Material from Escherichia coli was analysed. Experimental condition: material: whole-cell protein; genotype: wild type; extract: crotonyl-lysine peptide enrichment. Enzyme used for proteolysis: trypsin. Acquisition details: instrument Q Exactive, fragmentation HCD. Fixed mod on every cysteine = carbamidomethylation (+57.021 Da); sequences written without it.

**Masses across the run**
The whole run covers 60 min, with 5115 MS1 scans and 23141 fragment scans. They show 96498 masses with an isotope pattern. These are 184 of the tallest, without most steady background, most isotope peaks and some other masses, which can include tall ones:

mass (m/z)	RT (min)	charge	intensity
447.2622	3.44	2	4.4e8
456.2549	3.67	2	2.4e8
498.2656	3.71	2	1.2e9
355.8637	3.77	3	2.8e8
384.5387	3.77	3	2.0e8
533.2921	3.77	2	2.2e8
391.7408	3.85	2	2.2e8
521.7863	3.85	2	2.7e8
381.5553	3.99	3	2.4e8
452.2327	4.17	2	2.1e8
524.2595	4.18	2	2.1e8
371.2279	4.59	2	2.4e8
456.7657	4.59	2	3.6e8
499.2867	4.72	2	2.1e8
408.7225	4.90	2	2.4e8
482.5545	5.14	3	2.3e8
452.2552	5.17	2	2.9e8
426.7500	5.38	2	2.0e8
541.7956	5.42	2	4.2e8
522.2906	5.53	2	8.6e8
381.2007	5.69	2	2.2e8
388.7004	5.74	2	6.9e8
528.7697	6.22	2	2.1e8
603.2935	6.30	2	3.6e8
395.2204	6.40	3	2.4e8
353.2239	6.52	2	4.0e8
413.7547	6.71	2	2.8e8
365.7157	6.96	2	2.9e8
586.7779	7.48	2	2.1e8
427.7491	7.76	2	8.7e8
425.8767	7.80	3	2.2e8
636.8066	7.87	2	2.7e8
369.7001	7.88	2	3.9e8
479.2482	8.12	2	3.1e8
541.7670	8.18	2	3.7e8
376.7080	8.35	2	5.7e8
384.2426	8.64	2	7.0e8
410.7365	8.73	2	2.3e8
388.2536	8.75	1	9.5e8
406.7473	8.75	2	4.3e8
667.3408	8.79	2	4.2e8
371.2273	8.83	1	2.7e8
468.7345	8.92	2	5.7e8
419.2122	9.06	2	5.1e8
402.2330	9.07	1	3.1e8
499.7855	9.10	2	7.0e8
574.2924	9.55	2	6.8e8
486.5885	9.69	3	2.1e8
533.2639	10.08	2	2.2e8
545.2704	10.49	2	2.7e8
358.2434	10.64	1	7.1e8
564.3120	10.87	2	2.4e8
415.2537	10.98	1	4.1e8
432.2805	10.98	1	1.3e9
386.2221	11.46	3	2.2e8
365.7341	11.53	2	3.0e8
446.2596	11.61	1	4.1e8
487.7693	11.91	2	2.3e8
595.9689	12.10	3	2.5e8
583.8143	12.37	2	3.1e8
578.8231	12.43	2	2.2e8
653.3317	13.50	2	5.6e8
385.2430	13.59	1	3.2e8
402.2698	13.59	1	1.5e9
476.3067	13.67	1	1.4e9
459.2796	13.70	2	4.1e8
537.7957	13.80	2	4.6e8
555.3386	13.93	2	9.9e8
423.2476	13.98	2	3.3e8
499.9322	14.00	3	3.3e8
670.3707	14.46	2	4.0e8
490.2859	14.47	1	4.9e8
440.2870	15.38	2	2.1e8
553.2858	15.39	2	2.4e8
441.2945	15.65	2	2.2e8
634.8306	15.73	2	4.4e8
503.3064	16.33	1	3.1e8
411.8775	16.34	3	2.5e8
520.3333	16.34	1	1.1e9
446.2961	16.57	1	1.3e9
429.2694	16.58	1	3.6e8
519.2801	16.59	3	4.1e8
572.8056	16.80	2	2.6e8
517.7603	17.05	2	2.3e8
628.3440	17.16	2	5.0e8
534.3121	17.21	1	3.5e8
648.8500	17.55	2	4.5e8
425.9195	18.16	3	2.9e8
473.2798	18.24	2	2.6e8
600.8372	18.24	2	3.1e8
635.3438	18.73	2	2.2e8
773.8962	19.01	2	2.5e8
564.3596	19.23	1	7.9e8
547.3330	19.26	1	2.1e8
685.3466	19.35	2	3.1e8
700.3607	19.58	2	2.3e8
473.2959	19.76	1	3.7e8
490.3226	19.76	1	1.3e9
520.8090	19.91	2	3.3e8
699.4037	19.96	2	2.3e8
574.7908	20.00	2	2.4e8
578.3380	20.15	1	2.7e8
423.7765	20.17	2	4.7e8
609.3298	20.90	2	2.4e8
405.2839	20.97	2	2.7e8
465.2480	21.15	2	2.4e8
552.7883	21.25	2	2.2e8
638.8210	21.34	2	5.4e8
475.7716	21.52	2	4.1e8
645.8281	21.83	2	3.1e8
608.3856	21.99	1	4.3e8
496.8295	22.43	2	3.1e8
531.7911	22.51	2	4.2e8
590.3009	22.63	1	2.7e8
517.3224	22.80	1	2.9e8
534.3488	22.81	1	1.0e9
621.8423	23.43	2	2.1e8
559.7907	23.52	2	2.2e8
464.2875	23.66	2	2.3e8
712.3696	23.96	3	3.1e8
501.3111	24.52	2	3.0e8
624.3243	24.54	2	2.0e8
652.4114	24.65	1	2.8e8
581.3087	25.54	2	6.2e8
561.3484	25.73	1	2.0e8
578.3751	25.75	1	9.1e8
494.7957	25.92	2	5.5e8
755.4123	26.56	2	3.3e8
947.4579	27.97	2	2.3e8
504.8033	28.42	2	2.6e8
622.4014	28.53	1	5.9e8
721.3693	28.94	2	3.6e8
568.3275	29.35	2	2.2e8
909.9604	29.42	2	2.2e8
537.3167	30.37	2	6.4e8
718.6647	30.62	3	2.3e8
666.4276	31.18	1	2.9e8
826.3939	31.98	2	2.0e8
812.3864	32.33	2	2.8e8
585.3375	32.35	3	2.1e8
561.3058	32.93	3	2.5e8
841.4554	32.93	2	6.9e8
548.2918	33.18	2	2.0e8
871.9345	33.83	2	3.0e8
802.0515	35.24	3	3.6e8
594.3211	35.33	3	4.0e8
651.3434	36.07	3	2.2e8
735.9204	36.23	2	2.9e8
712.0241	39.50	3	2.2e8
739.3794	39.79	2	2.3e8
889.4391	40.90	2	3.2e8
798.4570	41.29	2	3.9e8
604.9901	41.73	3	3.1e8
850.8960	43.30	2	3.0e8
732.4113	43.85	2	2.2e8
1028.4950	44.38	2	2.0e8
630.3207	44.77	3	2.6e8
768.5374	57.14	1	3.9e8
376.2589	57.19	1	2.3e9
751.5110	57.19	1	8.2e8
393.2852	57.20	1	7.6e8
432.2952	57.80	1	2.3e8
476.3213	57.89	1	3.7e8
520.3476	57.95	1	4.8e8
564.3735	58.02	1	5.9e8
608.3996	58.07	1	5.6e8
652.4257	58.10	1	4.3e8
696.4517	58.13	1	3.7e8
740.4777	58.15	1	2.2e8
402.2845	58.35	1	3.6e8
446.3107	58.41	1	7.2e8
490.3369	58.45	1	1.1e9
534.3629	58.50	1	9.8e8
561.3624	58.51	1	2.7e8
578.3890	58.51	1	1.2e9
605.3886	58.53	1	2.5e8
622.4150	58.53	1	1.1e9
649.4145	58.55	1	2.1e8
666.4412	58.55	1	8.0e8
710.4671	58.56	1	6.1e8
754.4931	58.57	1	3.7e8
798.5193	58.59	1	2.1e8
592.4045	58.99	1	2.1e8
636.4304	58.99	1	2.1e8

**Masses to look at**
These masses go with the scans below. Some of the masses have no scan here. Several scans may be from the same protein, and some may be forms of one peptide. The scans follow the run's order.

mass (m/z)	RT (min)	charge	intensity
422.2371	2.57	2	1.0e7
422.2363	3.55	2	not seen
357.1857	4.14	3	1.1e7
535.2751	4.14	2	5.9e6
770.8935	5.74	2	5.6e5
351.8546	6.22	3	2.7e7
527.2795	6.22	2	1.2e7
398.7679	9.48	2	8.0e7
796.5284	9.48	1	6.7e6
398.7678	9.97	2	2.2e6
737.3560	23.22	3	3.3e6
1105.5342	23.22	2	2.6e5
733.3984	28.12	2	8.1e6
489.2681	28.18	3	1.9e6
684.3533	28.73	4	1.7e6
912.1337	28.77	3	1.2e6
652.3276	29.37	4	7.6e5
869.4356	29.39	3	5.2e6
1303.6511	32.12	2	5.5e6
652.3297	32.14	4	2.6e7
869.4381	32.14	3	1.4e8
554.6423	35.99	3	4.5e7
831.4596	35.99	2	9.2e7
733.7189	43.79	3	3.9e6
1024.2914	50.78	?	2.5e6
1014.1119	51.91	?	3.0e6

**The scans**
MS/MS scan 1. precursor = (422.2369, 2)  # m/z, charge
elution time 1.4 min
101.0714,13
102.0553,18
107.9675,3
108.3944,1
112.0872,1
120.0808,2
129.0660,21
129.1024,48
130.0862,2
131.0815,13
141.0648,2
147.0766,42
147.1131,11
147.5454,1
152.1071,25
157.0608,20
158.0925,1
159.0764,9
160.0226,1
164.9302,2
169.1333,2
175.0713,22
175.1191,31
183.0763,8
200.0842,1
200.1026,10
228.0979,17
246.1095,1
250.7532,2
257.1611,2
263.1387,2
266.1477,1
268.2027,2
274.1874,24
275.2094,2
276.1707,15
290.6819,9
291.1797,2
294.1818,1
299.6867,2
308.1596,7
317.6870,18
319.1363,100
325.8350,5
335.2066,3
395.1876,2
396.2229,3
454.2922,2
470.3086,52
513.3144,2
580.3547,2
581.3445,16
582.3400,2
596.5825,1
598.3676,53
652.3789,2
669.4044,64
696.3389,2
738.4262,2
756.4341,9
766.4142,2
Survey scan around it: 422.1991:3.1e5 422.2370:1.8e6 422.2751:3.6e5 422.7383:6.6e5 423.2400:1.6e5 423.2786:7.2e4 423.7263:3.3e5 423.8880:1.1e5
Top candidate: SSAQK[Crotonyl]VR - 99%
Fragment matches: {"y5+": 669.4044, "y4+": 598.3676, "y3+": 470.3086, "a2+": 147.0766, "y1+": 175.1191, "y2+": 274.1874, "b2+": 175.0713, "b2-H2O+": 157.0608, "b3-H2O+": 228.0979, "y4-NH3+": 581.3445, "int(SA-CO)": 131.0815, "Imm-Q": 101.0714, "int(AQ)": 200.1026, "int(SA)": 159.0764, "y6+": 756.4341, "y5++": 335.2066, "int(AQK[Crotonyl])": 396.2229, "y4-H2O+": 580.3547, "y2-NH3+": 257.1611, "y5-NH3+": 652.3789, "int(SA-H2O)": 141.0648, "y4++": 299.6867, "y6-H2O+": 738.4262, "Imm-R-NH3": 112.0872, "b3+": 246.1095, "y1-NH3+": 158.0925}

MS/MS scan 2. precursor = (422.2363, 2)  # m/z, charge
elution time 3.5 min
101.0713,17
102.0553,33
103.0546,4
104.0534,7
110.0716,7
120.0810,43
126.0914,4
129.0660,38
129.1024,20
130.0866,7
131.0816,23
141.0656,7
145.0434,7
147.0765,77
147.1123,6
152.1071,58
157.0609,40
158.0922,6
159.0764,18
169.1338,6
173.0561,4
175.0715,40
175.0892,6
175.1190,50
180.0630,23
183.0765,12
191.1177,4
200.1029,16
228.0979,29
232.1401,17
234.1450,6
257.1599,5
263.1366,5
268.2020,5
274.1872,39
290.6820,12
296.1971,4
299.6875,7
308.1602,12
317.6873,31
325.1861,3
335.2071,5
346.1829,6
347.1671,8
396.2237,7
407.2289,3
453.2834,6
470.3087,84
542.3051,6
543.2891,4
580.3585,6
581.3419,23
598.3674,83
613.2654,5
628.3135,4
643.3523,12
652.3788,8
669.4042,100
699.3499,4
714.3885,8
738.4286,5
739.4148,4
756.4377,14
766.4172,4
The same precursor as scan 1, but 2 min later. Recurring here: that scan's y1+, y2+, y3+, y4+, y4++, y5+, y5++ and y6+.
Top candidate: SSAQK[Crotonyl]VR - 99%
Fragment matches: {"y5+": 669.4042, "y3+": 470.3087, "y4+": 598.3674, "a2+": 147.0765, "y1+": 175.1190, "b2-H2O+": 157.0609, "b2+": 175.0715, "y2+": 274.1872, "b3-H2O+": 228.0979, "y4-NH3+": 581.3419, "int(SA-CO)": 131.0816, "int(SA)": 159.0764, "Imm-Q": 101.0713, "int(AQ)": 200.1029, "y6+": 756.4377, "y5-NH3+": 652.3788, "int(AQK[Crotonyl])": 396.2237, "int(SA-H2O)": 141.0656, "y4++": 299.6875, "y3-NH3+": 453.2834, "y1-NH3+": 158.0922, "y4-H2O+": 580.3585, "y5++": 335.2071, "y2-NH3+": 257.1599, "y6-H2O+": 738.4286, "int(K[Crotonyl]V-CO)": 268.2020, "y6-NH3+": 739.4148, "int(K[Crotonyl]V)": 296.1971, "int(QK[Crotonyl])": 325.1861}

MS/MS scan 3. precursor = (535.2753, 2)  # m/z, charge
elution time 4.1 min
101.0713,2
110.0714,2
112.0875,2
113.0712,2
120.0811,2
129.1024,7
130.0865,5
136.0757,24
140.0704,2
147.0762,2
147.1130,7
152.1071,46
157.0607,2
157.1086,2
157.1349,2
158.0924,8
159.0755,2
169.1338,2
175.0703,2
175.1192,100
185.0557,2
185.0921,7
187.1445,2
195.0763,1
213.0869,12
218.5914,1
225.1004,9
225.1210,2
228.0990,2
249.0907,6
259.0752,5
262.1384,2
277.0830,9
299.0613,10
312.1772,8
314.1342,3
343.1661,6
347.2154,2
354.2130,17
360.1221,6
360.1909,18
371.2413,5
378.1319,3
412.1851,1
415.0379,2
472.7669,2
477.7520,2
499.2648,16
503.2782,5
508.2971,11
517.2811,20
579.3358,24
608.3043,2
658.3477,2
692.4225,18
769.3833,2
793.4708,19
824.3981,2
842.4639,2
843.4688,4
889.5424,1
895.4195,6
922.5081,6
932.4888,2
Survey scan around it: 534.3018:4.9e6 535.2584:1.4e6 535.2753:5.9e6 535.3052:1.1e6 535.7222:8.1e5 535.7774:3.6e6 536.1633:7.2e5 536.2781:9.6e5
Top candidate: M[Oxidation]ETIAK[Crotonyl]HR - 99%
Fragment matches: {"y1+": 175.1192, "y4+": 579.3358, "y6+": 793.4708, "y5+": 692.4225, "b2-CH4SO+": 213.0869, "y3+": 508.2971, "b2+": 277.0830, "y2+": 312.1772, "y1-NH3+": 158.0924, "b7+": 895.4195, "y7+": 922.5081, "a2+": 249.0907, "b3-H2O+": 360.1221, "parent-CH4SO++": 503.2782, "b2-H2O+": 259.0752, "b3-CH4SO+": 314.1342, "b3+": 378.1319, "Imm-H": 110.0714, "y1-H2O+": 157.1086, "Imm-R-NH3": 112.0875}

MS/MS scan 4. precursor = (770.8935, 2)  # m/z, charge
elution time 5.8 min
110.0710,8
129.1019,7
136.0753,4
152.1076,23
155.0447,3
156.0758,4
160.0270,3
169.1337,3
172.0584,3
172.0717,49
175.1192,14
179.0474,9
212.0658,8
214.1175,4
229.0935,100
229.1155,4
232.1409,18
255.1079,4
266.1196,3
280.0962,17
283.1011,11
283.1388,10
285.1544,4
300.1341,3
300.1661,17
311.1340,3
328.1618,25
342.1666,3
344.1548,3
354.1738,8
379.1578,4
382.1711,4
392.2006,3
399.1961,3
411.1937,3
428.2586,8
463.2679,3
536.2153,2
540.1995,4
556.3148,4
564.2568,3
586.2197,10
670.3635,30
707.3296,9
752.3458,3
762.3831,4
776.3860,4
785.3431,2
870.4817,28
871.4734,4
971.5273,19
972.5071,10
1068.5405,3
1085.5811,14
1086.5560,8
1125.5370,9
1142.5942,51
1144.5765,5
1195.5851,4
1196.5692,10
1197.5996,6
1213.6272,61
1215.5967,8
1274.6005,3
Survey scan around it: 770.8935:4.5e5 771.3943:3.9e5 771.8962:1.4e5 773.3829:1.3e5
Top candidate: NGGVAGNTTVNQK[Crotonyl]GR - 99%
Fragment matches: {"b3+": 229.0935, "y11+": 1213.6272, "y10+": 1142.5942, "b2+": 172.0717, "y5+": 670.3635, "y7+": 870.4817, "b4+": 328.1618, "y8+": 971.5273, "y2+": 232.1409, "a4+": 300.1661, "y9+": 1085.5811, "y1+": 175.1192, "y3+": 428.2586, "b3-NH3+": 212.0658, "int(VN)": 214.1175, "y4+": 556.3148, "parent-NH3++": 762.3831, "int(GGVA)": 285.1544, "b5-NH3+": 382.1711, "b5+": 399.1961, "b4-NH3+": 311.1340, "int(AGNT)": 344.1548, "b2-NH3+": 155.0447, "y9-NH3+": 1068.5405}

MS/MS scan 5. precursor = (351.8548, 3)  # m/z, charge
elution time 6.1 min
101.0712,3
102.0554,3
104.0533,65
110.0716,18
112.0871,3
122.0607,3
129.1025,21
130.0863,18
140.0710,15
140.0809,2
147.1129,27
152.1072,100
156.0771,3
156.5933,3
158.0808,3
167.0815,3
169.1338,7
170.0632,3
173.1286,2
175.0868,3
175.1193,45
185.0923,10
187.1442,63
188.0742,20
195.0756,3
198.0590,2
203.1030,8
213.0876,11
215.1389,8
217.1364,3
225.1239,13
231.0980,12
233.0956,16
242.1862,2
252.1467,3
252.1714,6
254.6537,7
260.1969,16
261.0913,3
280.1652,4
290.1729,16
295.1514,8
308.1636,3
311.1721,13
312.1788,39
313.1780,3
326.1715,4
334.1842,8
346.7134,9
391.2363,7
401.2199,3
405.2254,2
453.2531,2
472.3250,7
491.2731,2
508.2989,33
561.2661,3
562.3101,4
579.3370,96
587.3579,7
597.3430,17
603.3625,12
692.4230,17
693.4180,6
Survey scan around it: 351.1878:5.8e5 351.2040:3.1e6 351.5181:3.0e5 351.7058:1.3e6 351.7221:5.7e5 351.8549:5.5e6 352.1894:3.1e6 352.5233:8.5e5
Against scan 3, this peptide measures about 15.99 Da lighter. The peaks in common include that scan's y1+, y2+, y3+, y4+ and y5+. Shifted by that mass: that scan's b2+ to 261.0913.
Top candidate: METIAK[Crotonyl]HR - 99%
Fragment matches: {"y4+": 579.3370, "Imm-M": 104.0533, "int(TI-CO)": 187.1442, "y1+": 175.1193, "y2+": 312.1788, "y3+": 508.2989, "Imm-H": 110.0716, "y5+": 692.4230, "y4++": 290.1729, "a2+": 233.0956, "int(ET)": 231.0980, "int(ET-H2O)": 213.0876, "y5++": 346.7134, "int(ET-CO)": 203.1030, "int(TI)": 215.1389, "y2-NH3+": 295.1514, "y3++": 254.6537, "y4-NH3+": 562.3101, "Imm-E": 102.0554, "y2++": 156.5933, "Imm-R-NH3": 112.0871, "b2+": 261.0913, "int(AK[Crotonyl]H)": 405.2254, "y3-NH3+": 491.2731}

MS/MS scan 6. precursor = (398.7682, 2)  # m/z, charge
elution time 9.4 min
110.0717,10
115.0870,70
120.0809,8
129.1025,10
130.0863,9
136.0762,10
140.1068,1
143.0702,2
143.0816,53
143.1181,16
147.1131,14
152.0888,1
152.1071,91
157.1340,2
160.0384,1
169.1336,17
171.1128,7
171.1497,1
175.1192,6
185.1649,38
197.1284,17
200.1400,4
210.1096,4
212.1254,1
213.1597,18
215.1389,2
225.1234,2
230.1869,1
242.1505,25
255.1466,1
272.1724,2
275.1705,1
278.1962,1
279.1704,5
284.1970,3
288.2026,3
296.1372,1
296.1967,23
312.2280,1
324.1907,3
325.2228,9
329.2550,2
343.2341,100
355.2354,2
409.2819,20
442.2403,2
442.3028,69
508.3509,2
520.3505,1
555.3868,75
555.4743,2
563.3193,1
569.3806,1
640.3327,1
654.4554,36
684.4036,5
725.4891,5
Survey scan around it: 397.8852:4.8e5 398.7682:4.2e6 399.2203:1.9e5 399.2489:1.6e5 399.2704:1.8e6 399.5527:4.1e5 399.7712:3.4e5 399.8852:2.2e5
Top candidate: AAVLVK[Crotonyl]K - 99%
Fragment matches: {"y2+": 343.2341, "y4+": 555.3868, "a2+": 115.0870, "y3+": 442.3028, "b2+": 143.0816, "int(VL-CO)": 185.1649, "y5+": 654.4554, "b3+": 242.1505, "int(VK[Crotonyl])": 296.1967, "int(LVK[Crotonyl])": 409.2819, "int(VL)": 213.1597, "int(AV-CO)": 143.1181, "y1+": 147.1131, "y1-H2O+": 129.1025, "y1-NH3+": 130.0863, "y2-H2O+": 325.2228, "int(AV)": 171.1128, "y6+": 725.4891, "int(AVL)": 284.1970, "int(VLVK[Crotonyl])": 508.3509, "b4+": 355.2354, "int(VLV)": 312.2280, "y4++": 278.1962}

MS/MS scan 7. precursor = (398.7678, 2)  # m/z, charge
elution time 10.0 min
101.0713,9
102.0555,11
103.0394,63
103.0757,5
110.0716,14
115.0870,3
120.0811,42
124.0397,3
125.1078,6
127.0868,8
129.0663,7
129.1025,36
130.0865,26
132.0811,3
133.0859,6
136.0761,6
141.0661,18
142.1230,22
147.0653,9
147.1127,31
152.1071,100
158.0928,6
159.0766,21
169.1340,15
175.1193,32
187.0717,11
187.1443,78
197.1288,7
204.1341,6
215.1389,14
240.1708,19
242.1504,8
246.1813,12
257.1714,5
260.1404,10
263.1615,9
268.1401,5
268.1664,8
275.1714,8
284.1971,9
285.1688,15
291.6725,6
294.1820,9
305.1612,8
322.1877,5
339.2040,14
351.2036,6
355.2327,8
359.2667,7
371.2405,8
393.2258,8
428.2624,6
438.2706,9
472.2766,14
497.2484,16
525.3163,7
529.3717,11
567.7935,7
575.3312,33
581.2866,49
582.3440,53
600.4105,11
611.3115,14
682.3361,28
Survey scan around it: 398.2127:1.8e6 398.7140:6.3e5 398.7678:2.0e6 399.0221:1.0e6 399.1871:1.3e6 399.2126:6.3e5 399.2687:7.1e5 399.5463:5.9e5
Top candidate: K[Crotonyl]AAVLVK - 99%
Fragment matches: {"y1-H2O+": 129.1025, "y1+": 147.1127, "y1-NH3+": 130.0865, "a2+": 240.1708, "a1+": 169.1340, "b3+": 339.2040, "y2+": 246.1813, "y5+": 529.3717, "y6+": 600.4105, "b4+": 438.2706, "b2+": 268.1664, "y3+": 359.2667}

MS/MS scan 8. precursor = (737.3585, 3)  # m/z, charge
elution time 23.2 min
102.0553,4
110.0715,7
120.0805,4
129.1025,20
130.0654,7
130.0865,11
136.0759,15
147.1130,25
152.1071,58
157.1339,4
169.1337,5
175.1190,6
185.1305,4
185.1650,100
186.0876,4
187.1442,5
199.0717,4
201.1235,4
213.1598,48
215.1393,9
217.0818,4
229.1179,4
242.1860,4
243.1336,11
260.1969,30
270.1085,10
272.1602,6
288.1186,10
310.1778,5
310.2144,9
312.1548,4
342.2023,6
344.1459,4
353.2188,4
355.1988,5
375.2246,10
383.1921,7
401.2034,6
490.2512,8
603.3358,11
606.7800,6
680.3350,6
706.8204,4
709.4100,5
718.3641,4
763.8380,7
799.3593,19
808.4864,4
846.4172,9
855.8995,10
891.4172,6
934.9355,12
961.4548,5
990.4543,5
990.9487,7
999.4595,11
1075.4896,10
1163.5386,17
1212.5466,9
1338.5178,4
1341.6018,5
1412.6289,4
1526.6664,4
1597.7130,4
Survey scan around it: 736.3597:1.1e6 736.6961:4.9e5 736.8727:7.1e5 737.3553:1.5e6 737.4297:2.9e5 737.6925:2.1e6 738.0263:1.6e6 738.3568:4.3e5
Top candidate: VLESAIANAEHNDGADIDDLK - 99%
Fragment matches: {"a2+": 185.1650, "b2+": 213.1598, "y2+": 260.1969, "y1+": 147.1130, "y1-H2O+": 129.1025, "y15++": 799.3593, "y18++": 934.9355, "y19++": 999.4595, "y5+": 603.3358, "int(LE)": 243.1336, "y1-NH3+": 130.0865, "int(ESA-H2O)": 270.1085, "y3+": 375.2246, "int(ESA)": 288.1186, "y10+": 1075.4896, "y16++": 855.8995, "y11+": 1212.5466, "y8+": 846.4172, "int(LE-CO)": 215.1393, "y4+": 490.2512, "y14++": 763.8380, "y19-NH3++": 990.9487, "Imm-H": 110.0715, "y17++": 891.4172, "int(LESA)": 401.2034, "b3+": 342.2023, "int(SAI)": 272.1602, "y11++": 606.7800, "y19-H2O++": 990.4543, "y9+": 961.4548, "y12+": 1341.6018, "int(AI)": 185.1305, "int(AI-CO)": 157.1339, "int(ES-H2O)": 199.0717, "y2-H2O+": 242.1860, "int(DI)": 229.1179, "y6+": 718.3641, "int(AN)": 186.0876, "Imm-E": 102.0553, "y13+": 1412.6289, "y13++": 706.8204, "y15+": 1597.7130, "int(DID)": 344.1459, "y14+": 1526.6664, "int(ES)": 217.0818, "int(DI-CO)": 201.1235}

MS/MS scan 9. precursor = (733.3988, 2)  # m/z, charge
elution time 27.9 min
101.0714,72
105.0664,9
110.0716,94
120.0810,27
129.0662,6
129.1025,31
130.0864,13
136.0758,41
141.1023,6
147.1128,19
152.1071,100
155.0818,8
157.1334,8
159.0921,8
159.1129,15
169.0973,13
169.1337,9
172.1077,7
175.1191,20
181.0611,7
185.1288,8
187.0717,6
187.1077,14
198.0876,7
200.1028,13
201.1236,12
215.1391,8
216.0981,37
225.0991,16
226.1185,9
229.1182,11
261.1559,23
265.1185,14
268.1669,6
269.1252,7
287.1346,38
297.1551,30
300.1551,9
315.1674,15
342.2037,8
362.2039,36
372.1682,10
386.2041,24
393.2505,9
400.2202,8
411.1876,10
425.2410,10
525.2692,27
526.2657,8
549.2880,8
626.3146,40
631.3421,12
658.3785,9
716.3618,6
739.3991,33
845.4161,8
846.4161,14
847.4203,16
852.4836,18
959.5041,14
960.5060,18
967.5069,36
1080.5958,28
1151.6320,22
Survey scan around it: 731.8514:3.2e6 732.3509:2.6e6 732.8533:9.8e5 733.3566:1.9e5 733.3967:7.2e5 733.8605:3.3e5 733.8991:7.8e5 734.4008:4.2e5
Top candidate: VSQALDILTYTNK - 99%
Fragment matches: {"Imm-Q": 101.0714, "Imm-Y": 136.0758, "y5+": 626.3146, "int(SQA)": 287.1346, "y3+": 362.2039, "y8+": 967.5069, "y6+": 739.3991, "y1-H2O+": 129.1025, "b3-H2O+": 297.1551, "y9+": 1080.5958, "y4+": 525.2692, "b4+": 386.2041, "y2+": 261.1559, "y10+": 1151.6320, "y1+": 147.1128, "y7+": 852.4836, "b3+": 315.1674, "a2+": 159.1129, "b2+": 187.1077, "b2-H2O+": 169.0973, "y1-NH3+": 130.0864, "y11-H2O++": 631.3421, "int(ALD)": 300.1551, "int(LDI)": 342.2037, "int(SQAL)": 400.2202, "int(SQA-H2O)": 269.1252}

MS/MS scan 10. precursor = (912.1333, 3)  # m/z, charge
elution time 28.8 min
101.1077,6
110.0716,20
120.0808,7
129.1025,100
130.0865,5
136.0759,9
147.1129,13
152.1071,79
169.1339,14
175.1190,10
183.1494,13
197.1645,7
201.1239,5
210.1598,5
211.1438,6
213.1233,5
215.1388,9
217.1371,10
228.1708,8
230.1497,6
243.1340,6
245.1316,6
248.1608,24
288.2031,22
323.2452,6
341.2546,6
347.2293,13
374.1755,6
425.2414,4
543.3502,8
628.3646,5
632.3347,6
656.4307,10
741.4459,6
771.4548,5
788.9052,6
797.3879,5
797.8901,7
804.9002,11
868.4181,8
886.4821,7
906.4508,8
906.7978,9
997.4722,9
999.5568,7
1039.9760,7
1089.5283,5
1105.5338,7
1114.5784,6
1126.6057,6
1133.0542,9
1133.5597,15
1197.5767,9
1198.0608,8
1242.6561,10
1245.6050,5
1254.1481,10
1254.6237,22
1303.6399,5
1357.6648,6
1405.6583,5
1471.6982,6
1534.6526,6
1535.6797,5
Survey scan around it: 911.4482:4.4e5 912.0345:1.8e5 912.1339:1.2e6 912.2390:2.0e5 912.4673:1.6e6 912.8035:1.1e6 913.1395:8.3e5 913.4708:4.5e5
Top candidate: KVLESAIANAEHNDGADIDDLK[Crotonyl]VTK - 99%
Fragment matches: {"y1-H2O+": 129.1025, "y2+": 248.1608, "Imm-H": 110.0716, "y21++ M+1": 1133.5597, "y1+": 147.1129, "y3+": 347.2293, "y14++": 804.9002, "y5+": 656.4307, "y11+": 1242.6561, "y18++": 997.4722, "y21++": 1133.0542, "int(LE-CO)": 215.1388, "y22++": 1197.5767, "y4+": 543.3502, "b2+": 228.1708, "b17++": 868.4181, "parent-NH3+++": 906.4508, "y8+": 999.5568, "y7+": 886.4821, "b20++": 1039.9760, "y13+": 1471.6982, "b12++": 632.3347, "b3-H2O+": 323.2452, "b2-NH3+": 211.1438, "y12+": 1357.6648, "int(LE)": 243.1340, "b11+": 1126.6057, "b3+": 341.2546, "a1+": 101.1077, "y9+": 1114.5784, "y2-H2O+": 230.1497, "b7+": 741.4459, "y23-NH3++": 1245.6050, "int(VT)": 201.1239, "y6+": 771.4548, "y1-NH3+": 130.0865, "b2-H2O+": 210.1598, "y20++": 1089.5283, "y24++": 1303.6399, "b6+": 628.3646}

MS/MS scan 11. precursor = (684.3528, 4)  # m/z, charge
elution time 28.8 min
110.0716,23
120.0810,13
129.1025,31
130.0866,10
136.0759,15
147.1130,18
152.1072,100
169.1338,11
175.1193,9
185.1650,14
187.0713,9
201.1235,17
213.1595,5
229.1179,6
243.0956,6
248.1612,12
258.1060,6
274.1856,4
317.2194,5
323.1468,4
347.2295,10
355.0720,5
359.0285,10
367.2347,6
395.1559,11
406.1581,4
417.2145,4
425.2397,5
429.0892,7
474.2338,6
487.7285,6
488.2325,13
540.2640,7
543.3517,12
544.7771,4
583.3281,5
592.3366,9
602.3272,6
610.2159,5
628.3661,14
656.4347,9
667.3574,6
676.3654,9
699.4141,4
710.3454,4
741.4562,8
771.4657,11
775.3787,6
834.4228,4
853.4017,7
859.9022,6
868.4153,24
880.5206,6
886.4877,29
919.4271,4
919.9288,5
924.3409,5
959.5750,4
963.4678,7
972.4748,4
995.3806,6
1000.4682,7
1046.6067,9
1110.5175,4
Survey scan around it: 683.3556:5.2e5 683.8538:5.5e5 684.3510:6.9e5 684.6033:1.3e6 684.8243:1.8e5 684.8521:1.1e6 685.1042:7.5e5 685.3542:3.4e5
Same neutral mass as scan 10, in a different charge state and at about the same time. The peaks in common include that scan's b17++, y1+, y2+, y3+, y4+, y5+, y6+ and y7+.
Top candidate: KVLESAIANAEHNDGADIDDLK[Crotonyl]VTK - 90%
Fragment matches: {"y1-H2O+": 129.1025, "y7+": 886.4877, "b17++": 868.4153, "Imm-H": 110.0716, "y1+": 147.1130, "b6+": 628.3661, "y2+": 248.1612, "y4+": 543.3517, "y6+": 771.4657, "y1-NH3+": 130.0866, "y3+": 347.2295, "y5+": 656.4347, "b7+": 741.4562, "int(DDLK[Crotonyl])": 540.2640, "b15++": 775.3787, "b17-NH3++": 859.9022, "int(DLK[Crotonyl])": 425.2397}

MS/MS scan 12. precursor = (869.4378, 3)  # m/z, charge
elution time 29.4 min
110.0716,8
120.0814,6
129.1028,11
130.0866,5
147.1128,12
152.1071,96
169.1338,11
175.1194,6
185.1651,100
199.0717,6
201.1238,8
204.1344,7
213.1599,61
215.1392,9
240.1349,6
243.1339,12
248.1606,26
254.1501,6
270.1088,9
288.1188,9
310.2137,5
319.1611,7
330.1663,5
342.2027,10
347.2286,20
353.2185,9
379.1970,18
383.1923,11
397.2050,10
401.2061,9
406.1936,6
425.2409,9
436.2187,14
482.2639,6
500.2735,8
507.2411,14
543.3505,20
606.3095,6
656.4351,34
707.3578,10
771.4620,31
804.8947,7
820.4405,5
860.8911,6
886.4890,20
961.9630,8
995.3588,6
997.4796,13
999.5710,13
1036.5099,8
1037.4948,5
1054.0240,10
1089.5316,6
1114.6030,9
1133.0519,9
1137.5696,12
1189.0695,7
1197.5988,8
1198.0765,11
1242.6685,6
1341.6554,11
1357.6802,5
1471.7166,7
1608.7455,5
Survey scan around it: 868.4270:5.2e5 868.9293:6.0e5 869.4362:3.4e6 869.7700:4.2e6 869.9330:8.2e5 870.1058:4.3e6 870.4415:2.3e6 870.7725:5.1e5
Relative to scan 10, the neutral mass is about 128.09 Da lighter. Recurring here: that scan's y9+, y11+, y12+, y13+, y14++, y18++, y20++ and y21++. Moved by the same mass: scan 10's b6+ to 500.2735 (b5+ here).
Top candidate: VLESAIANAEHNDGADIDDLK[Crotonyl]VTK - 99%
Fragment matches: {"a2+": 185.1651, "b2+": 213.1599, "y5+": 656.4351, "y6+": 771.4620, "y2+": 248.1606, "y7+": 886.4890, "y4+": 543.3505, "y3+": 347.2286, "y18++": 997.4796, "y8+": 999.5710, "int(LE)": 243.1339, "y1+": 147.1128, "y1-H2O+": 129.1028, "y19++": 1054.0240, "b3+": 342.2027, "y21++": 1133.0519, "y9+": 1114.6030, "int(LESA)": 401.2061, "int(DLK[Crotonyl])": 425.2409, "int(LE-CO)": 215.1392, "int(ESA)": 288.1188, "int(ESA-H2O)": 270.1088, "int(VT)": 201.1238, "Imm-H": 110.0716, "y17++": 961.9630, "b5+": 500.2735, "y14++": 804.8947, "y22-NH3++": 1189.0695, "y13+": 1471.7166, "y11+": 1242.6685, "b5-H2O+": 482.2639, "y20++": 1089.5316, "int(LK[Crotonyl])": 310.2137, "y12+": 1357.6802, "y1-NH3+": 130.0866, "int(LES)": 330.1663}

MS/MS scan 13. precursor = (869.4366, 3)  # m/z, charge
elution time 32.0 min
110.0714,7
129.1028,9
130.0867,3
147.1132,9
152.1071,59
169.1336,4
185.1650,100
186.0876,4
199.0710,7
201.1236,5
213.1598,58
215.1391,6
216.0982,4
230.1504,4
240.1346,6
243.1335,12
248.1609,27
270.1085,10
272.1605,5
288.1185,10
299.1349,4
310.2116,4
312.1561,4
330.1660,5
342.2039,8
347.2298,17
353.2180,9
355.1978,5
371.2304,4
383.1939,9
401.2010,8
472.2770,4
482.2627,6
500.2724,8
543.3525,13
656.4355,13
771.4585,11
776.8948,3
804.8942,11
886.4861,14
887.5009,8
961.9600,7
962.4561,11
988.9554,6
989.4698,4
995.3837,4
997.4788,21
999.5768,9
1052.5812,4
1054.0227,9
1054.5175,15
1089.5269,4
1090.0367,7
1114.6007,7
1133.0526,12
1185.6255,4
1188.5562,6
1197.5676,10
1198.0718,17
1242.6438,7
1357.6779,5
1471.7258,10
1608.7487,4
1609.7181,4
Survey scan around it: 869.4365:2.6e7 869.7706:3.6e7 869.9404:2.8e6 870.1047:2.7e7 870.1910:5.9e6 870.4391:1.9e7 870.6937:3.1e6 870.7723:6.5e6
Same precursor as scan 12, but 3 min later. Recurring here: scan 12's y12+, y13+, y14++, y17++, y18++, y19++, y20++ and y21++.
Top candidate: VLESAIANAEHNDGADIDDLK[Crotonyl]VTK - 99%
Fragment matches: {"a2+": 185.1650, "b2+": 213.1598, "y2+": 248.1609, "y18++": 997.4788, "y3+": 347.2298, "y22++ M+1": 1198.0718, "y19++ M+1": 1054.5175, "y7+": 886.4861, "y4+": 543.3525, "y5+": 656.4355, "y21++": 1133.0526, "int(LE)": 243.1335, "y6+": 771.4585, "y14++": 804.8942, "y17++ M+1": 962.4561, "int(ESA)": 288.1185, "y13+": 1471.7258, "int(ESA-H2O)": 270.1085, "y22++": 1197.5676, "y1-H2O+": 129.1028, "y19++": 1054.0227, "y1+": 147.1132, "y8+": 999.5768, "b3+": 342.2039, "int(LESA)": 401.2010, "b5+": 500.2724, "y17++": 961.9600, "Imm-H": 110.0714, "y11+": 1242.6438, "y20++ M+1": 1090.0367, "y9+": 1114.6007, "int(LE-CO)": 215.1391, "y22-H2O++": 1188.5562, "b5-H2O+": 482.2627, "y18-NH3++": 988.9554, "int(VT)": 201.1236, "y12+": 1357.6779, "int(LES)": 330.1660, "int(SAI)": 272.1605, "a5+": 472.2770, "y2-H2O+": 230.1504, "y10+": 1185.6255, "y20++": 1089.5269, "int(AN)": 186.0876, "int(LES-H2O)": 312.1561, "int(LK[Crotonyl])": 310.2116, "y1-NH3+": 130.0867}

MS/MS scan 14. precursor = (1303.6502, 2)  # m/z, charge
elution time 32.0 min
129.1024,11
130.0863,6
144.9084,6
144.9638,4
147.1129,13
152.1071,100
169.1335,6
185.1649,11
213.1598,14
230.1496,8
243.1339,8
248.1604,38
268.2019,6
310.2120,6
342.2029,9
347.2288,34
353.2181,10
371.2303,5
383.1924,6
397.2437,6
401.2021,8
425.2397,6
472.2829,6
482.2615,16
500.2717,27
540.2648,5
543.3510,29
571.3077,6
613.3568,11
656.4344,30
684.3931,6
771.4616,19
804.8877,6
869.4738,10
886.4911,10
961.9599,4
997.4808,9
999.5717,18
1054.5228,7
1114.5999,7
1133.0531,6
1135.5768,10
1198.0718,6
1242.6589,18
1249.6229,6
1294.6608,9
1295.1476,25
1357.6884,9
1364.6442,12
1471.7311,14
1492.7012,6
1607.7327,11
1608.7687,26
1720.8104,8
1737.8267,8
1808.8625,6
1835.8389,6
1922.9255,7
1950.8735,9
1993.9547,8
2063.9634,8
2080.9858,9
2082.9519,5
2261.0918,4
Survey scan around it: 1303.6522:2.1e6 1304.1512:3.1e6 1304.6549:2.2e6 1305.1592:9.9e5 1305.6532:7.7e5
Same neutral mass as scan 13, in a different charge state and at about the same time. Shared peaks include scan 13's y8+, y9+, y11+, y12+, y13+, y17++, y18++ and y21++.
Top candidate: VLESAIANAEHNDGADIDDLK[Crotonyl]VTK - 99%
Fragment matches: {"y2+": 248.1604, "y3+": 347.2288, "y5+": 656.4344, "y4+": 543.3510, "b5+": 500.2717, "parent-NH3++": 1295.1476, "y6+": 771.4616, "y11+": 1242.6589, "y8+": 999.5717, "b5-H2O+": 482.2615, "b2+": 213.1598, "y13+": 1471.7311, "y1+": 147.1129, "b13+": 1364.6442, "y1-H2O+": 129.1024, "b6+": 613.3568, "a2+": 185.1649, "b16+": 1607.7327, "y7+": 886.4911, "b11+": 1135.5768, "b9+": 869.4738, "y18++": 997.4808, "b19+": 1950.8735, "y12+": 1357.6884, "b3+": 342.2029, "y18+": 1993.9547, "b20+": 2063.9634, "int(LESA)": 401.2021, "y2-H2O+": 230.1496, "b17+": 1720.8104, "y15+": 1737.8267, "int(LE)": 243.1339, "y9+": 1114.5999, "y17+": 1922.9255, "b12+": 1249.6229, "b18+": 1835.8389, "b7+": 684.3931, "int(DLK[Crotonyl])": 425.2397, "y16+": 1808.8625, "y1-NH3+": 130.0863, "int(LK[Crotonyl])": 310.2120, "b15+": 1492.7012, "int(K[Crotonyl]VT)": 397.2437, "y21++": 1133.0531, "int(DDLK[Crotonyl])": 540.2648, "y17++": 961.9599}

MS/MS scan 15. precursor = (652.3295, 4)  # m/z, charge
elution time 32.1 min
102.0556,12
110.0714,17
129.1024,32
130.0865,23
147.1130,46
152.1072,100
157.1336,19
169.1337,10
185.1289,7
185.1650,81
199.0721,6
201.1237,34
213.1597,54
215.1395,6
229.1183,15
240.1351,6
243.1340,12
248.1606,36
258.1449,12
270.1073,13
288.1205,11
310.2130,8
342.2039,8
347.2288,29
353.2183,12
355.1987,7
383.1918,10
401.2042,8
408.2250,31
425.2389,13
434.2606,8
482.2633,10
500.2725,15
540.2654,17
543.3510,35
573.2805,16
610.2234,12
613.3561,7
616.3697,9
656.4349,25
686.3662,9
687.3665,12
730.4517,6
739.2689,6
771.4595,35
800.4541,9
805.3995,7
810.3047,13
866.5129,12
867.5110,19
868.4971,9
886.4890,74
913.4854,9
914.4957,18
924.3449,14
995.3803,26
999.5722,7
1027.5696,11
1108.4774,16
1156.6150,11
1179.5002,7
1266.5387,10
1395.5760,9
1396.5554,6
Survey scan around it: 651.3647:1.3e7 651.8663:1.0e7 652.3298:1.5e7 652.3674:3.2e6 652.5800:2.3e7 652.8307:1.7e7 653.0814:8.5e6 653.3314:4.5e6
The same neutral mass as scan 13, in a different charge state and at about the same time. Recurring here: that scan's y1+, y2+, y3+, y4+, y5+, y6+, y7+ and y8+.
Top candidate: VLESAIANAEHNDGADIDDLK[Crotonyl]VTK - 99%
Fragment matches: {"a2+": 185.1650, "y7+": 886.4890, "b2+": 213.1597, "y1+": 147.1130, "y2+": 248.1606, "y4+": 543.3510, "y6+": 771.4595, "int(VT)": 201.1237, "y1-H2O+": 129.1024, "y3+": 347.2288, "y5+": 656.4349, "y1-NH3+": 130.0865, "int(AI-CO)": 157.1336, "int(DDLK[Crotonyl])": 540.2654, "Imm-H": 110.0714, "int(DI)": 229.1183, "b5+": 500.2725, "int(ESA-H2O)": 270.1073, "int(DLK[Crotonyl])": 425.2389, "Imm-E": 102.0556, "int(LE)": 243.1340, "int(ESA)": 288.1205, "b5-H2O+": 482.2633, "b3+": 342.2039, "int(LK[Crotonyl])": 310.2130, "int(LESA)": 401.2042, "int(AI)": 185.1289, "b6+": 613.3561, "y8+": 999.5722, "int(LE-CO)": 215.1395}

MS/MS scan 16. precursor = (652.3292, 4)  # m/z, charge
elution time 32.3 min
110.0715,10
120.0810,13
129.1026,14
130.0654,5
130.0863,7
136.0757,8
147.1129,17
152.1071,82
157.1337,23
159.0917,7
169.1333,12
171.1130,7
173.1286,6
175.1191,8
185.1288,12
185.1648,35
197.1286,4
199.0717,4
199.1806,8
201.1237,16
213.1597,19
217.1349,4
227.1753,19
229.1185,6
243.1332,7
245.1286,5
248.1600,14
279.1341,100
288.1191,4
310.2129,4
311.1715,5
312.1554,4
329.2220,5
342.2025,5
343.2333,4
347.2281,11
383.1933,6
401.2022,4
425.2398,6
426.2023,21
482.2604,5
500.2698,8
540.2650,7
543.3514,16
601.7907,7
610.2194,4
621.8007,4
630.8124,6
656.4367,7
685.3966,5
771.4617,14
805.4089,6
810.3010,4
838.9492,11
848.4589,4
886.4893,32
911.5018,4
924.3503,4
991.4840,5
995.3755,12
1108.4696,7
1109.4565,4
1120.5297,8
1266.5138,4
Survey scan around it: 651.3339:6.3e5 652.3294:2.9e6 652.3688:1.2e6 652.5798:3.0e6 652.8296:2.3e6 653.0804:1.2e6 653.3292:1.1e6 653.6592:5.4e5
Same neutral mass as scan 13, at another charge and at about the same time. Recurring here: scan 13's b5+, y1+, y2+, y3+, y4+, y5+, y6+ and y7+.
Top candidate: VLESAIANAEHNDGADIDDLK[Crotonyl]VTK - 90%
Fragment matches: {"a2+": 185.1648, "y7+": 886.4893, "b2+": 213.1597, "y1+": 147.1129, "y4+": 543.3514, "y1-H2O+": 129.1026, "y6+": 771.4617, "y2+": 248.1600, "y3+": 347.2281, "Imm-H": 110.0715, "b5+": 500.2698, "y1-NH3+": 130.0863, "y5+": 656.4367, "int(DDLK[Crotonyl])": 540.2650, "int(DLK[Crotonyl])": 425.2398, "b3+": 342.2025, "b5-H2O+": 482.2604, "y3-H2O+": 329.2220, "int(LESA)": 401.2022, "int(ESA)": 288.1191}

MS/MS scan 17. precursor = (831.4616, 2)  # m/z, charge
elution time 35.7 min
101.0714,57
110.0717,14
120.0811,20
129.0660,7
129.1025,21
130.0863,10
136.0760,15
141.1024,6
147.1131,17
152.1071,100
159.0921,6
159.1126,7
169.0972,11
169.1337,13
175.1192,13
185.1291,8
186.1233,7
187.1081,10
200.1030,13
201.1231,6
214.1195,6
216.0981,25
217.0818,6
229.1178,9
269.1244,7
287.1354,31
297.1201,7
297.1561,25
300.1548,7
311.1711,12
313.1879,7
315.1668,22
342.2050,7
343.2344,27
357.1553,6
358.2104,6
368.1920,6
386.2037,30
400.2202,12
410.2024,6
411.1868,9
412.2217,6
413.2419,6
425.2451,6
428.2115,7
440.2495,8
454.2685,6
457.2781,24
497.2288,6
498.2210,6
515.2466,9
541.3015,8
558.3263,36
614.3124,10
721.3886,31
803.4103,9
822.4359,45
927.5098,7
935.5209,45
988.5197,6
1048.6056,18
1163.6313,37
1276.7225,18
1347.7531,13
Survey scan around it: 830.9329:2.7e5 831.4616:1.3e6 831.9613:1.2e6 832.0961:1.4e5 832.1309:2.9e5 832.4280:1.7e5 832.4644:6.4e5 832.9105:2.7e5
Compared with scan 9, this peptide measures about 196.13 Da heavier. The peaks in common include that scan's b2+, b3+, b4+ and y1+. Shifted by that mass: that scan's y2+ to 457.2781 (y3+ here), y3+ to 558.3263 (y4+ here), y4+ to 721.3886 (y5+ here), y5+ to 822.4359 (y6+ here), y6+ to 935.5209 (y7+ here).
Top candidate: VSQALDILTYTNK[Crotonyl]K - 99%
Fragment matches: {"Imm-Q": 101.0714, "y6+": 822.4359, "y7+": 935.5209, "y9+": 1163.6313, "y4+": 558.3263, "int(SQA)": 287.1354, "y5+": 721.3886, "b4+": 386.2037, "y2+": 343.2344, "int(SQ)": 216.0981, "b3-H2O+": 297.1561, "y3+": 457.2781, "b3+": 315.1668, "y1-H2O+": 129.1025, "y8+": 1048.6056, "y10+": 1276.7225, "y1+": 147.1131, "Imm-Y": 136.0760, "int(QA)": 200.1030, "y11+": 1347.7531, "int(NK[Crotonyl])": 311.1711, "int(SQAL)": 400.2202, "b2-H2O+": 169.0972, "b6+": 614.3124, "y1-NH3+": 130.0863, "b2+": 187.1081, "int(LD)": 229.1178, "int(AL)": 185.1291, "y3-NH3+": 440.2495, "y4-NH3+": 541.3015, "int(QAL)": 313.1879, "int(QALD)": 428.2115, "a2+": 159.1126, "int(ALD)": 300.1548, "int(SQA-H2O)": 269.1244, "int(LDI)": 342.2050, "int(ALDI)": 413.2419, "int(TNK[Crotonyl])": 412.2217, "b4-H2O+": 368.1920, "a4+": 358.2104, "int(LD-CO)": 201.1231}

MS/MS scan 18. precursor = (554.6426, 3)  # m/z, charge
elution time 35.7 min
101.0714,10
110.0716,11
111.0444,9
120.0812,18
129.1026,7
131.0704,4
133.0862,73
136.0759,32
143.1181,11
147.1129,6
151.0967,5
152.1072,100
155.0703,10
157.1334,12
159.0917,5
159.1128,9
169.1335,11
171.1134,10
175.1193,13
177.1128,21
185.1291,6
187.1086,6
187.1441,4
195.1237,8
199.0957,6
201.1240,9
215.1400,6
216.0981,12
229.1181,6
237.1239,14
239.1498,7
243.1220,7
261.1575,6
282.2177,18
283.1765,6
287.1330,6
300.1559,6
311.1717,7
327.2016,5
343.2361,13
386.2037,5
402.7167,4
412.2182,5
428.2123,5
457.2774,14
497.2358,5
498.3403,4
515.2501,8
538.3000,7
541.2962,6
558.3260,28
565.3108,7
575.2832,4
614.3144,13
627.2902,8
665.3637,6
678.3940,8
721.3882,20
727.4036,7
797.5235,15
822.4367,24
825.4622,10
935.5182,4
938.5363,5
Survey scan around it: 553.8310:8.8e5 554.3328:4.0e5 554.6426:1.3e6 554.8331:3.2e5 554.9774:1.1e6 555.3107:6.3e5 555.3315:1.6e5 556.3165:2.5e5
Same neutral mass as scan 17, at another charge and at about the same time. The peaks in common include that scan's b6+, y1+, y2+, y3+, y4+, y5+, y6+ and y7+.
Top candidate: VSQALDILTYTNK[Crotonyl]K - 95%
Fragment matches: {"Imm-Y": 136.0759, "y4+": 558.3260, "y6+": 822.4367, "y5+": 721.3882, "y3+": 457.2774, "y2+": 343.2361, "b6+": 614.3144, "Imm-Q": 101.0714, "a2+": 159.1128, "y1-H2O+": 129.1026, "b7+": 727.4036, "int(ALD)": 300.1559, "y4-NH3+": 541.2962, "y1+": 147.1129, "b2+": 187.1086, "int(SQA)": 287.1330, "int(TNK[Crotonyl])": 412.2182, "b4+": 386.2037, "int(QALD)": 428.2123, "y7+": 935.5182, "y6-H2O++": 402.7167, "int(YTNK[Crotonyl])": 575.2832}

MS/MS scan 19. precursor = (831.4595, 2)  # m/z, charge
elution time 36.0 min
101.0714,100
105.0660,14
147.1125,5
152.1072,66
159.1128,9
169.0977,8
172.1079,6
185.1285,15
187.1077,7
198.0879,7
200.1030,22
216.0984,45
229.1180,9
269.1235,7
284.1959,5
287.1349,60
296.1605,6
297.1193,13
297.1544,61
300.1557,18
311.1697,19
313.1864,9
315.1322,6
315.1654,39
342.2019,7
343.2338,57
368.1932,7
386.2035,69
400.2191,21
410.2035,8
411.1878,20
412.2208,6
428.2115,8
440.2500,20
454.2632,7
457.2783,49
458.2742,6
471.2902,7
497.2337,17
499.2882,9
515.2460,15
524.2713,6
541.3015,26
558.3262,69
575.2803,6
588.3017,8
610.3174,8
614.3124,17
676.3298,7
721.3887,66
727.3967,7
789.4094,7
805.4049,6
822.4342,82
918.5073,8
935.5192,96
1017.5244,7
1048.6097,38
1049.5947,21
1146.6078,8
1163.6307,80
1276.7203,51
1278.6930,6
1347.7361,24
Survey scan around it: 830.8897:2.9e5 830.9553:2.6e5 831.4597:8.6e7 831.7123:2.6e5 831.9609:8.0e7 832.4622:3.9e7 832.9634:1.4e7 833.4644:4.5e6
The same neutral mass as scan 18, in a different charge state and at about the same time. Shared peaks include that scan's b7+, y1+, y2+, y3+, y4+, y5+, y6+ and y7+.
Top candidate: VSQALDILTYTNK[Crotonyl]K - 99%
Fragment matches: {"Imm-Q": 101.0714, "y7+": 935.5192, "y6+": 822.4342, "y9+": 1163.6307, "b4+": 386.2035, "y4+": 558.3262, "y5+": 721.3887, "b3-H2O+": 297.1544, "int(SQA)": 287.1349, "y2+": 343.2338, "y10+": 1276.7203, "y3+": 457.2783, "int(SQ)": 216.0984, "b3+": 315.1654, "y8+": 1048.6097, "y4-NH3+": 541.3015, "y11+": 1347.7361, "int(QA)": 200.1030, "int(SQAL)": 400.2191, "y3-NH3+": 440.2500, "int(NK[Crotonyl])": 311.1697, "int(ALD)": 300.1557, "b6+": 614.3124, "int(AL)": 185.1285, "int(LD)": 229.1180, "a2+": 159.1128, "int(QAL)": 313.1864, "b5+": 499.2882, "b2-H2O+": 169.0977, "y9-NH3+": 1146.6078, "int(QALD)": 428.2115, "b7+": 727.3967, "int(LDI)": 342.2019, "int(SQA-H2O)": 269.1235, "int(SQ-H2O)": 198.0879, "b2+": 187.1077, "a5+": 471.2902, "b4-H2O+": 368.1932, "int(YTNK[Crotonyl])": 575.2803, "y6-NH3+": 805.4049, "int(TNK[Crotonyl])": 412.2208, "int(QA-CO)": 172.1079, "y1+": 147.1125}

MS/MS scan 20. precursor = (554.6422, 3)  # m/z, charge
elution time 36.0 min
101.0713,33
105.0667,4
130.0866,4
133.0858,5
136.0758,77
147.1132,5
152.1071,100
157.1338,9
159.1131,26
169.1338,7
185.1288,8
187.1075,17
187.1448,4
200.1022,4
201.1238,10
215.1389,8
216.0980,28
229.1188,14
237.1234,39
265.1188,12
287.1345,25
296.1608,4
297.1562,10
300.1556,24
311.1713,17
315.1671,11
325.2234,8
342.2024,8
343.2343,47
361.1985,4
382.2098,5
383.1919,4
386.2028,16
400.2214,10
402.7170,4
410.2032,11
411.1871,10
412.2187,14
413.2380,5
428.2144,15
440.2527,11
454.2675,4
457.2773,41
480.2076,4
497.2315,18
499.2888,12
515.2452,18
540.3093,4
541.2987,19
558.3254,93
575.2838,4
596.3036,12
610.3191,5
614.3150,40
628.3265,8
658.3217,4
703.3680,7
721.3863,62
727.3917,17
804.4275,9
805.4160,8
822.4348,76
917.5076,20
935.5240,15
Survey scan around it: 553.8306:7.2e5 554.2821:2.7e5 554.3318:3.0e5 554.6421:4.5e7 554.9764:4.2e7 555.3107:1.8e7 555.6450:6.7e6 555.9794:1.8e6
Same neutral mass as scan 19, in a different charge state and at about the same time. Shared peaks include that scan's b7+, y1+, y2+, y3+, y4+, y5+, y6+ and y7+.
Top candidate: VSQALDILTYTNK[Crotonyl]K - 99%
Fragment matches: {"y4+": 558.3254, "Imm-Y": 136.0758, "y6+": 822.4348, "y5+": 721.3863, "y2+": 343.2343, "y3+": 457.2773, "b6+": 614.3150, "int(TY-CO)": 237.1234, "Imm-Q": 101.0713, "int(SQ)": 216.0980, "a2+": 159.1131, "int(SQA)": 287.1345, "int(ALD)": 300.1556, "y7-H2O+": 917.5076, "y4-NH3+": 541.2987, "b2+": 187.1075, "b7+": 727.3917, "int(NK[Crotonyl])": 311.1713, "b4+": 386.2028, "y7+": 935.5240, "int(QALD)": 428.2144, "int(TNK[Crotonyl])": 412.2187, "int(LD)": 229.1188, "b5+": 499.2888, "int(TY)": 265.1188, "b6-H2O+": 596.3036, "b3+": 315.1671, "y3-NH3+": 440.2527, "b3-H2O+": 297.1562, "int(SQAL)": 400.2214, "int(LD-CO)": 201.1238, "y6-H2O+": 804.4275, "int(AL-CO)": 157.1338, "int(LT)": 215.1389, "int(LDI)": 342.2024, "y2-H2O+": 325.2234, "int(AL)": 185.1288, "y6-NH3+": 805.4160, "int(ALDI)": 413.2380, "y1+": 147.1132, "int(TYTN)": 480.2076, "y5++": 361.1985, "y6-H2O++": 402.7170, "y1-NH3+": 130.0866, "int(LT-CO)": 187.1448, "y4-H2O+": 540.3093, "int(YTNK[Crotonyl])": 575.2838, "int(QA)": 200.1022}

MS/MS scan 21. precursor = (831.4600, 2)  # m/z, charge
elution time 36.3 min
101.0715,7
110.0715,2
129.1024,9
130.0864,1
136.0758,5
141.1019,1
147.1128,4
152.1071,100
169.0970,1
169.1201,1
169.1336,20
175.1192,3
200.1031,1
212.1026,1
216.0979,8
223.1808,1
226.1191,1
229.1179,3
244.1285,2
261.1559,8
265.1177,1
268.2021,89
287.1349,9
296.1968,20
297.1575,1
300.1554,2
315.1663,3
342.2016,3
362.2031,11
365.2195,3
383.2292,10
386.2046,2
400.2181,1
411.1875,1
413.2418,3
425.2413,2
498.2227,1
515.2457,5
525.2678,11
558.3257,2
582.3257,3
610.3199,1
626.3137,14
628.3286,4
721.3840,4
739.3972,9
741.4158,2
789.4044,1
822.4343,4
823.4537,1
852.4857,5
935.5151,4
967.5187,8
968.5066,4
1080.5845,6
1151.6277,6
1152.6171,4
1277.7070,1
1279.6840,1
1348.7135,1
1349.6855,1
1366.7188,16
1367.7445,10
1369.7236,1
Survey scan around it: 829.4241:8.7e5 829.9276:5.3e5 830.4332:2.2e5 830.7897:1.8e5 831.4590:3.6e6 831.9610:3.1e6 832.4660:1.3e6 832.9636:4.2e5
Against scan 9, the neutral mass is about 196.12 Da heavier. The peaks in common include that scan's y3+, y4+, y5+, y6+, y7+, y8+, y9+ and y10+. Shifted by that mass: that scan's b2+ to 383.2292 (b3+ here), b4+ to 582.3257 (b5+ here).
Top candidate: K[Crotonyl]VSQALDILTYTNK - 99%
Fragment matches: {"a2+": 268.2021, "a1+": 169.1336, "b2+": 296.1968, "y12+": 1366.7188, "y5+": 626.3137, "y4+": 525.2678, "y3+": 362.2031, "b3+": 383.2292, "y6+": 739.3972, "int(SQA)": 287.1349, "y1-H2O+": 129.1024, "int(SQ)": 216.0979, "y2+": 261.1559, "y8+": 967.5187, "Imm-Q": 101.0715, "y10+": 1151.6277, "y9+": 1080.5845, "y7+": 852.4857, "Imm-Y": 136.0758, "y1+": 147.1128, "y6-H2O+": 721.3840, "b5+": 582.3257, "int(VSQ)": 315.1663, "int(LDI)": 342.2016, "int(LD)": 229.1179, "int(ALDI)": 413.2418, "b3-H2O+": 365.2195, "int(VSQA)": 386.2046, "y2-NH3+": 244.1285, "int(ALD)": 300.1554, "y12-H2O+": 1348.7135, "int(SQAL)": 400.2181, "y12-NH3+": 1349.6855, "y1-NH3+": 130.0864, "y11+": 1279.6840, "int(TY)": 265.1177, "int(VSQ-H2O)": 297.1575, "int(QA)": 200.1031}

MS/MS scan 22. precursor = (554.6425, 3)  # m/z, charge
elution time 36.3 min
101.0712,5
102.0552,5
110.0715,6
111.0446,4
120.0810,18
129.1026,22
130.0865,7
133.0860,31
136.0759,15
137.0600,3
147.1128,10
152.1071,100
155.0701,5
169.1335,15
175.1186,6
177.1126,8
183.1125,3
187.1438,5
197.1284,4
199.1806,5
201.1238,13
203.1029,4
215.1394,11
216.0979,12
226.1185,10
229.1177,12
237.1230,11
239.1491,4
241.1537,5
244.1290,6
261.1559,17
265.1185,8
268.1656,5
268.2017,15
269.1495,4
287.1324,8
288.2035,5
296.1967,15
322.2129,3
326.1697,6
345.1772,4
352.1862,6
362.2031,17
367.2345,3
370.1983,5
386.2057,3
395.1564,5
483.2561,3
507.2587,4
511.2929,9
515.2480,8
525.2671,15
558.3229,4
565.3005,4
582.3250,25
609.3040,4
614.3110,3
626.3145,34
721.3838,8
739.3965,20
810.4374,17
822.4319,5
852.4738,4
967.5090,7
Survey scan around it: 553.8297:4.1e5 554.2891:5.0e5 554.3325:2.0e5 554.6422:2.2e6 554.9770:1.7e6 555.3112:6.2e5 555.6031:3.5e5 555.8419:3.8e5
Same neutral mass as scan 21, at another charge and at about the same time. The peaks in common include scan 21's b5+, y1+, y2+, y3+, y4+, y5+, y6+ and y8+.
Top candidate: K[Crotonyl]VSQALDILTYTNK - 99%
Fragment matches: {"y5+": 626.3145, "b5+": 582.3250, "y1-H2O+": 129.1026, "y6+": 739.3965, "b7+": 810.4374, "y2+": 261.1559, "y3+": 362.2031, "y4+": 525.2671, "a2+": 268.2017, "a1+": 169.1335, "Imm-Y": 136.0759, "b2+": 296.1967, "int(LD-CO)": 201.1238, "int(SQ)": 216.0979, "int(LD)": 229.1177, "int(TY-CO)": 237.1230, "int(LT)": 215.1394, "y1+": 147.1128, "b4+": 511.2929, "y6-H2O+": 721.3838, "int(TY)": 265.1185, "int(SQA)": 287.1324, "y8+": 967.5090, "y1-NH3+": 130.0865, "y2-NH3+": 244.1290, "Imm-Q": 101.0712, "int(LT-CO)": 187.1438, "int(LT-H2O)": 197.1284, "b5-NH3+": 565.3005, "y4-H2O+": 507.2587, "y3-NH3+": 345.1772, "b3-H2O++": 183.1125, "int(VSQA)": 386.2057}

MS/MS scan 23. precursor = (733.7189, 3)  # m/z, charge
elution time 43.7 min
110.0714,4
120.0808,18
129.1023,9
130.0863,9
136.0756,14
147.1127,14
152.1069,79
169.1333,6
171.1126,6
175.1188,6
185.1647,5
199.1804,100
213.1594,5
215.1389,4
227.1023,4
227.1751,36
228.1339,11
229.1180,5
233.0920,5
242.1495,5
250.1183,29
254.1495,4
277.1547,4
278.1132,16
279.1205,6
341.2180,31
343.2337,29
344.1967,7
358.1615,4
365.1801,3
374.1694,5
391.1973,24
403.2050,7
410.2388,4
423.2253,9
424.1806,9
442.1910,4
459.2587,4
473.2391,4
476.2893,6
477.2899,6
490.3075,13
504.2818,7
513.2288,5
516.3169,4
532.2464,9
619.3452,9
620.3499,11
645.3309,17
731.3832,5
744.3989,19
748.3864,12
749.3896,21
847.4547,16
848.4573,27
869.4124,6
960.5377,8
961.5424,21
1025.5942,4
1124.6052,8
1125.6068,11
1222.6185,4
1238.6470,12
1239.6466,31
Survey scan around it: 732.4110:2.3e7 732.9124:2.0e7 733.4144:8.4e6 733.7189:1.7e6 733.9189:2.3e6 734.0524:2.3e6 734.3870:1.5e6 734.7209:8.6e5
Top candidate: LGAFSVVEGK[Crotonyl]ADNVVLENGGR - 90%
Fragment matches: {"y7+": 744.3989, "Imm-F": 120.0808, "y6+": 645.3309, "y5+": 532.2464, "y4+": 403.2050, "b2+": 171.1126, "y1+": 175.1188, "b3+": 242.1495}

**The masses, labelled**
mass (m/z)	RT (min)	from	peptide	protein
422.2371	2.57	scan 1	SSAQK[Crotonyl]VR	rplV
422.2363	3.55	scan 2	SSAQK[Crotonyl]VR	rplV
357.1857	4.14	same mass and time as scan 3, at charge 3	M[Oxidation]ETIAK[Crotonyl]HR	rplV
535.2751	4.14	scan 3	M[Oxidation]ETIAK[Crotonyl]HR	rplV
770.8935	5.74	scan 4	NGGVAGNTTVNQK[Crotonyl]GR	flu
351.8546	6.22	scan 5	METIAK[Crotonyl]HR	rplV
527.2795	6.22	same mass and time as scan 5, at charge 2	METIAK[Crotonyl]HR	rplV
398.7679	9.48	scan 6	AAVLVK[Crotonyl]K	rplV
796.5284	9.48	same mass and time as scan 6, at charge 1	AAVLVK[Crotonyl]K	rplV
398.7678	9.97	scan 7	K[Crotonyl]AAVLVK	rplV
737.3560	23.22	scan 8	VLESAIANAEHNDGADIDDLK	rplV
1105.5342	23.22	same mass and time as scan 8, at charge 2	VLESAIANAEHNDGADIDDLK	rplV
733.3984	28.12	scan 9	VSQALDILTYTNK	rplV
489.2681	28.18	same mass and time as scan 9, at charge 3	VSQALDILTYTNK	rplV
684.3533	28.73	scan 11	KVLESAIANAEHNDGADIDDLK[Crotonyl]VTK	rplV
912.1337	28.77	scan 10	KVLESAIANAEHNDGADIDDLK[Crotonyl]VTK	rplV
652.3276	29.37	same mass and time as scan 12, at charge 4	VLESAIANAEHNDGADIDDLK[Crotonyl]VTK	rplV
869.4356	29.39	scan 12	VLESAIANAEHNDGADIDDLK[Crotonyl]VTK	rplV
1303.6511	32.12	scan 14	VLESAIANAEHNDGADIDDLK[Crotonyl]VTK	rplV
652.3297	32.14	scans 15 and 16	VLESAIANAEHNDGADIDDLK[Crotonyl]VTK	rplV
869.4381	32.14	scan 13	VLESAIANAEHNDGADIDDLK[Crotonyl]VTK	rplV
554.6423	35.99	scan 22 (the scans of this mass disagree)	K[Crotonyl]VSQALDILTYTNK	rplV
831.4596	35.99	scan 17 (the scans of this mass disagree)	VSQALDILTYTNK[Crotonyl]K	rplV
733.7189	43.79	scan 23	LGAFSVVEGK[Crotonyl]ADNVVLENGGR	flu
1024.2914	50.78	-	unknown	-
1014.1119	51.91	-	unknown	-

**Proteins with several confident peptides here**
- Scans 1, 2, 3, 5, 6, 7, 8, 9, 10, 11, 12, 13, 14, 15, 16, 17, 18, 19, 20, 21 and 22: 10 peptides of Large ribosomal subunit protein uL22 (rplV, P61177). These scans cover residues 1-8, 12-18 and 28-73 of its 110 residues.
- Scans 4 and 23: 2 peptides of Antigen 43 (flu, P39180). These scans cover residues 280-294 and 328-348 of its 1039 residues.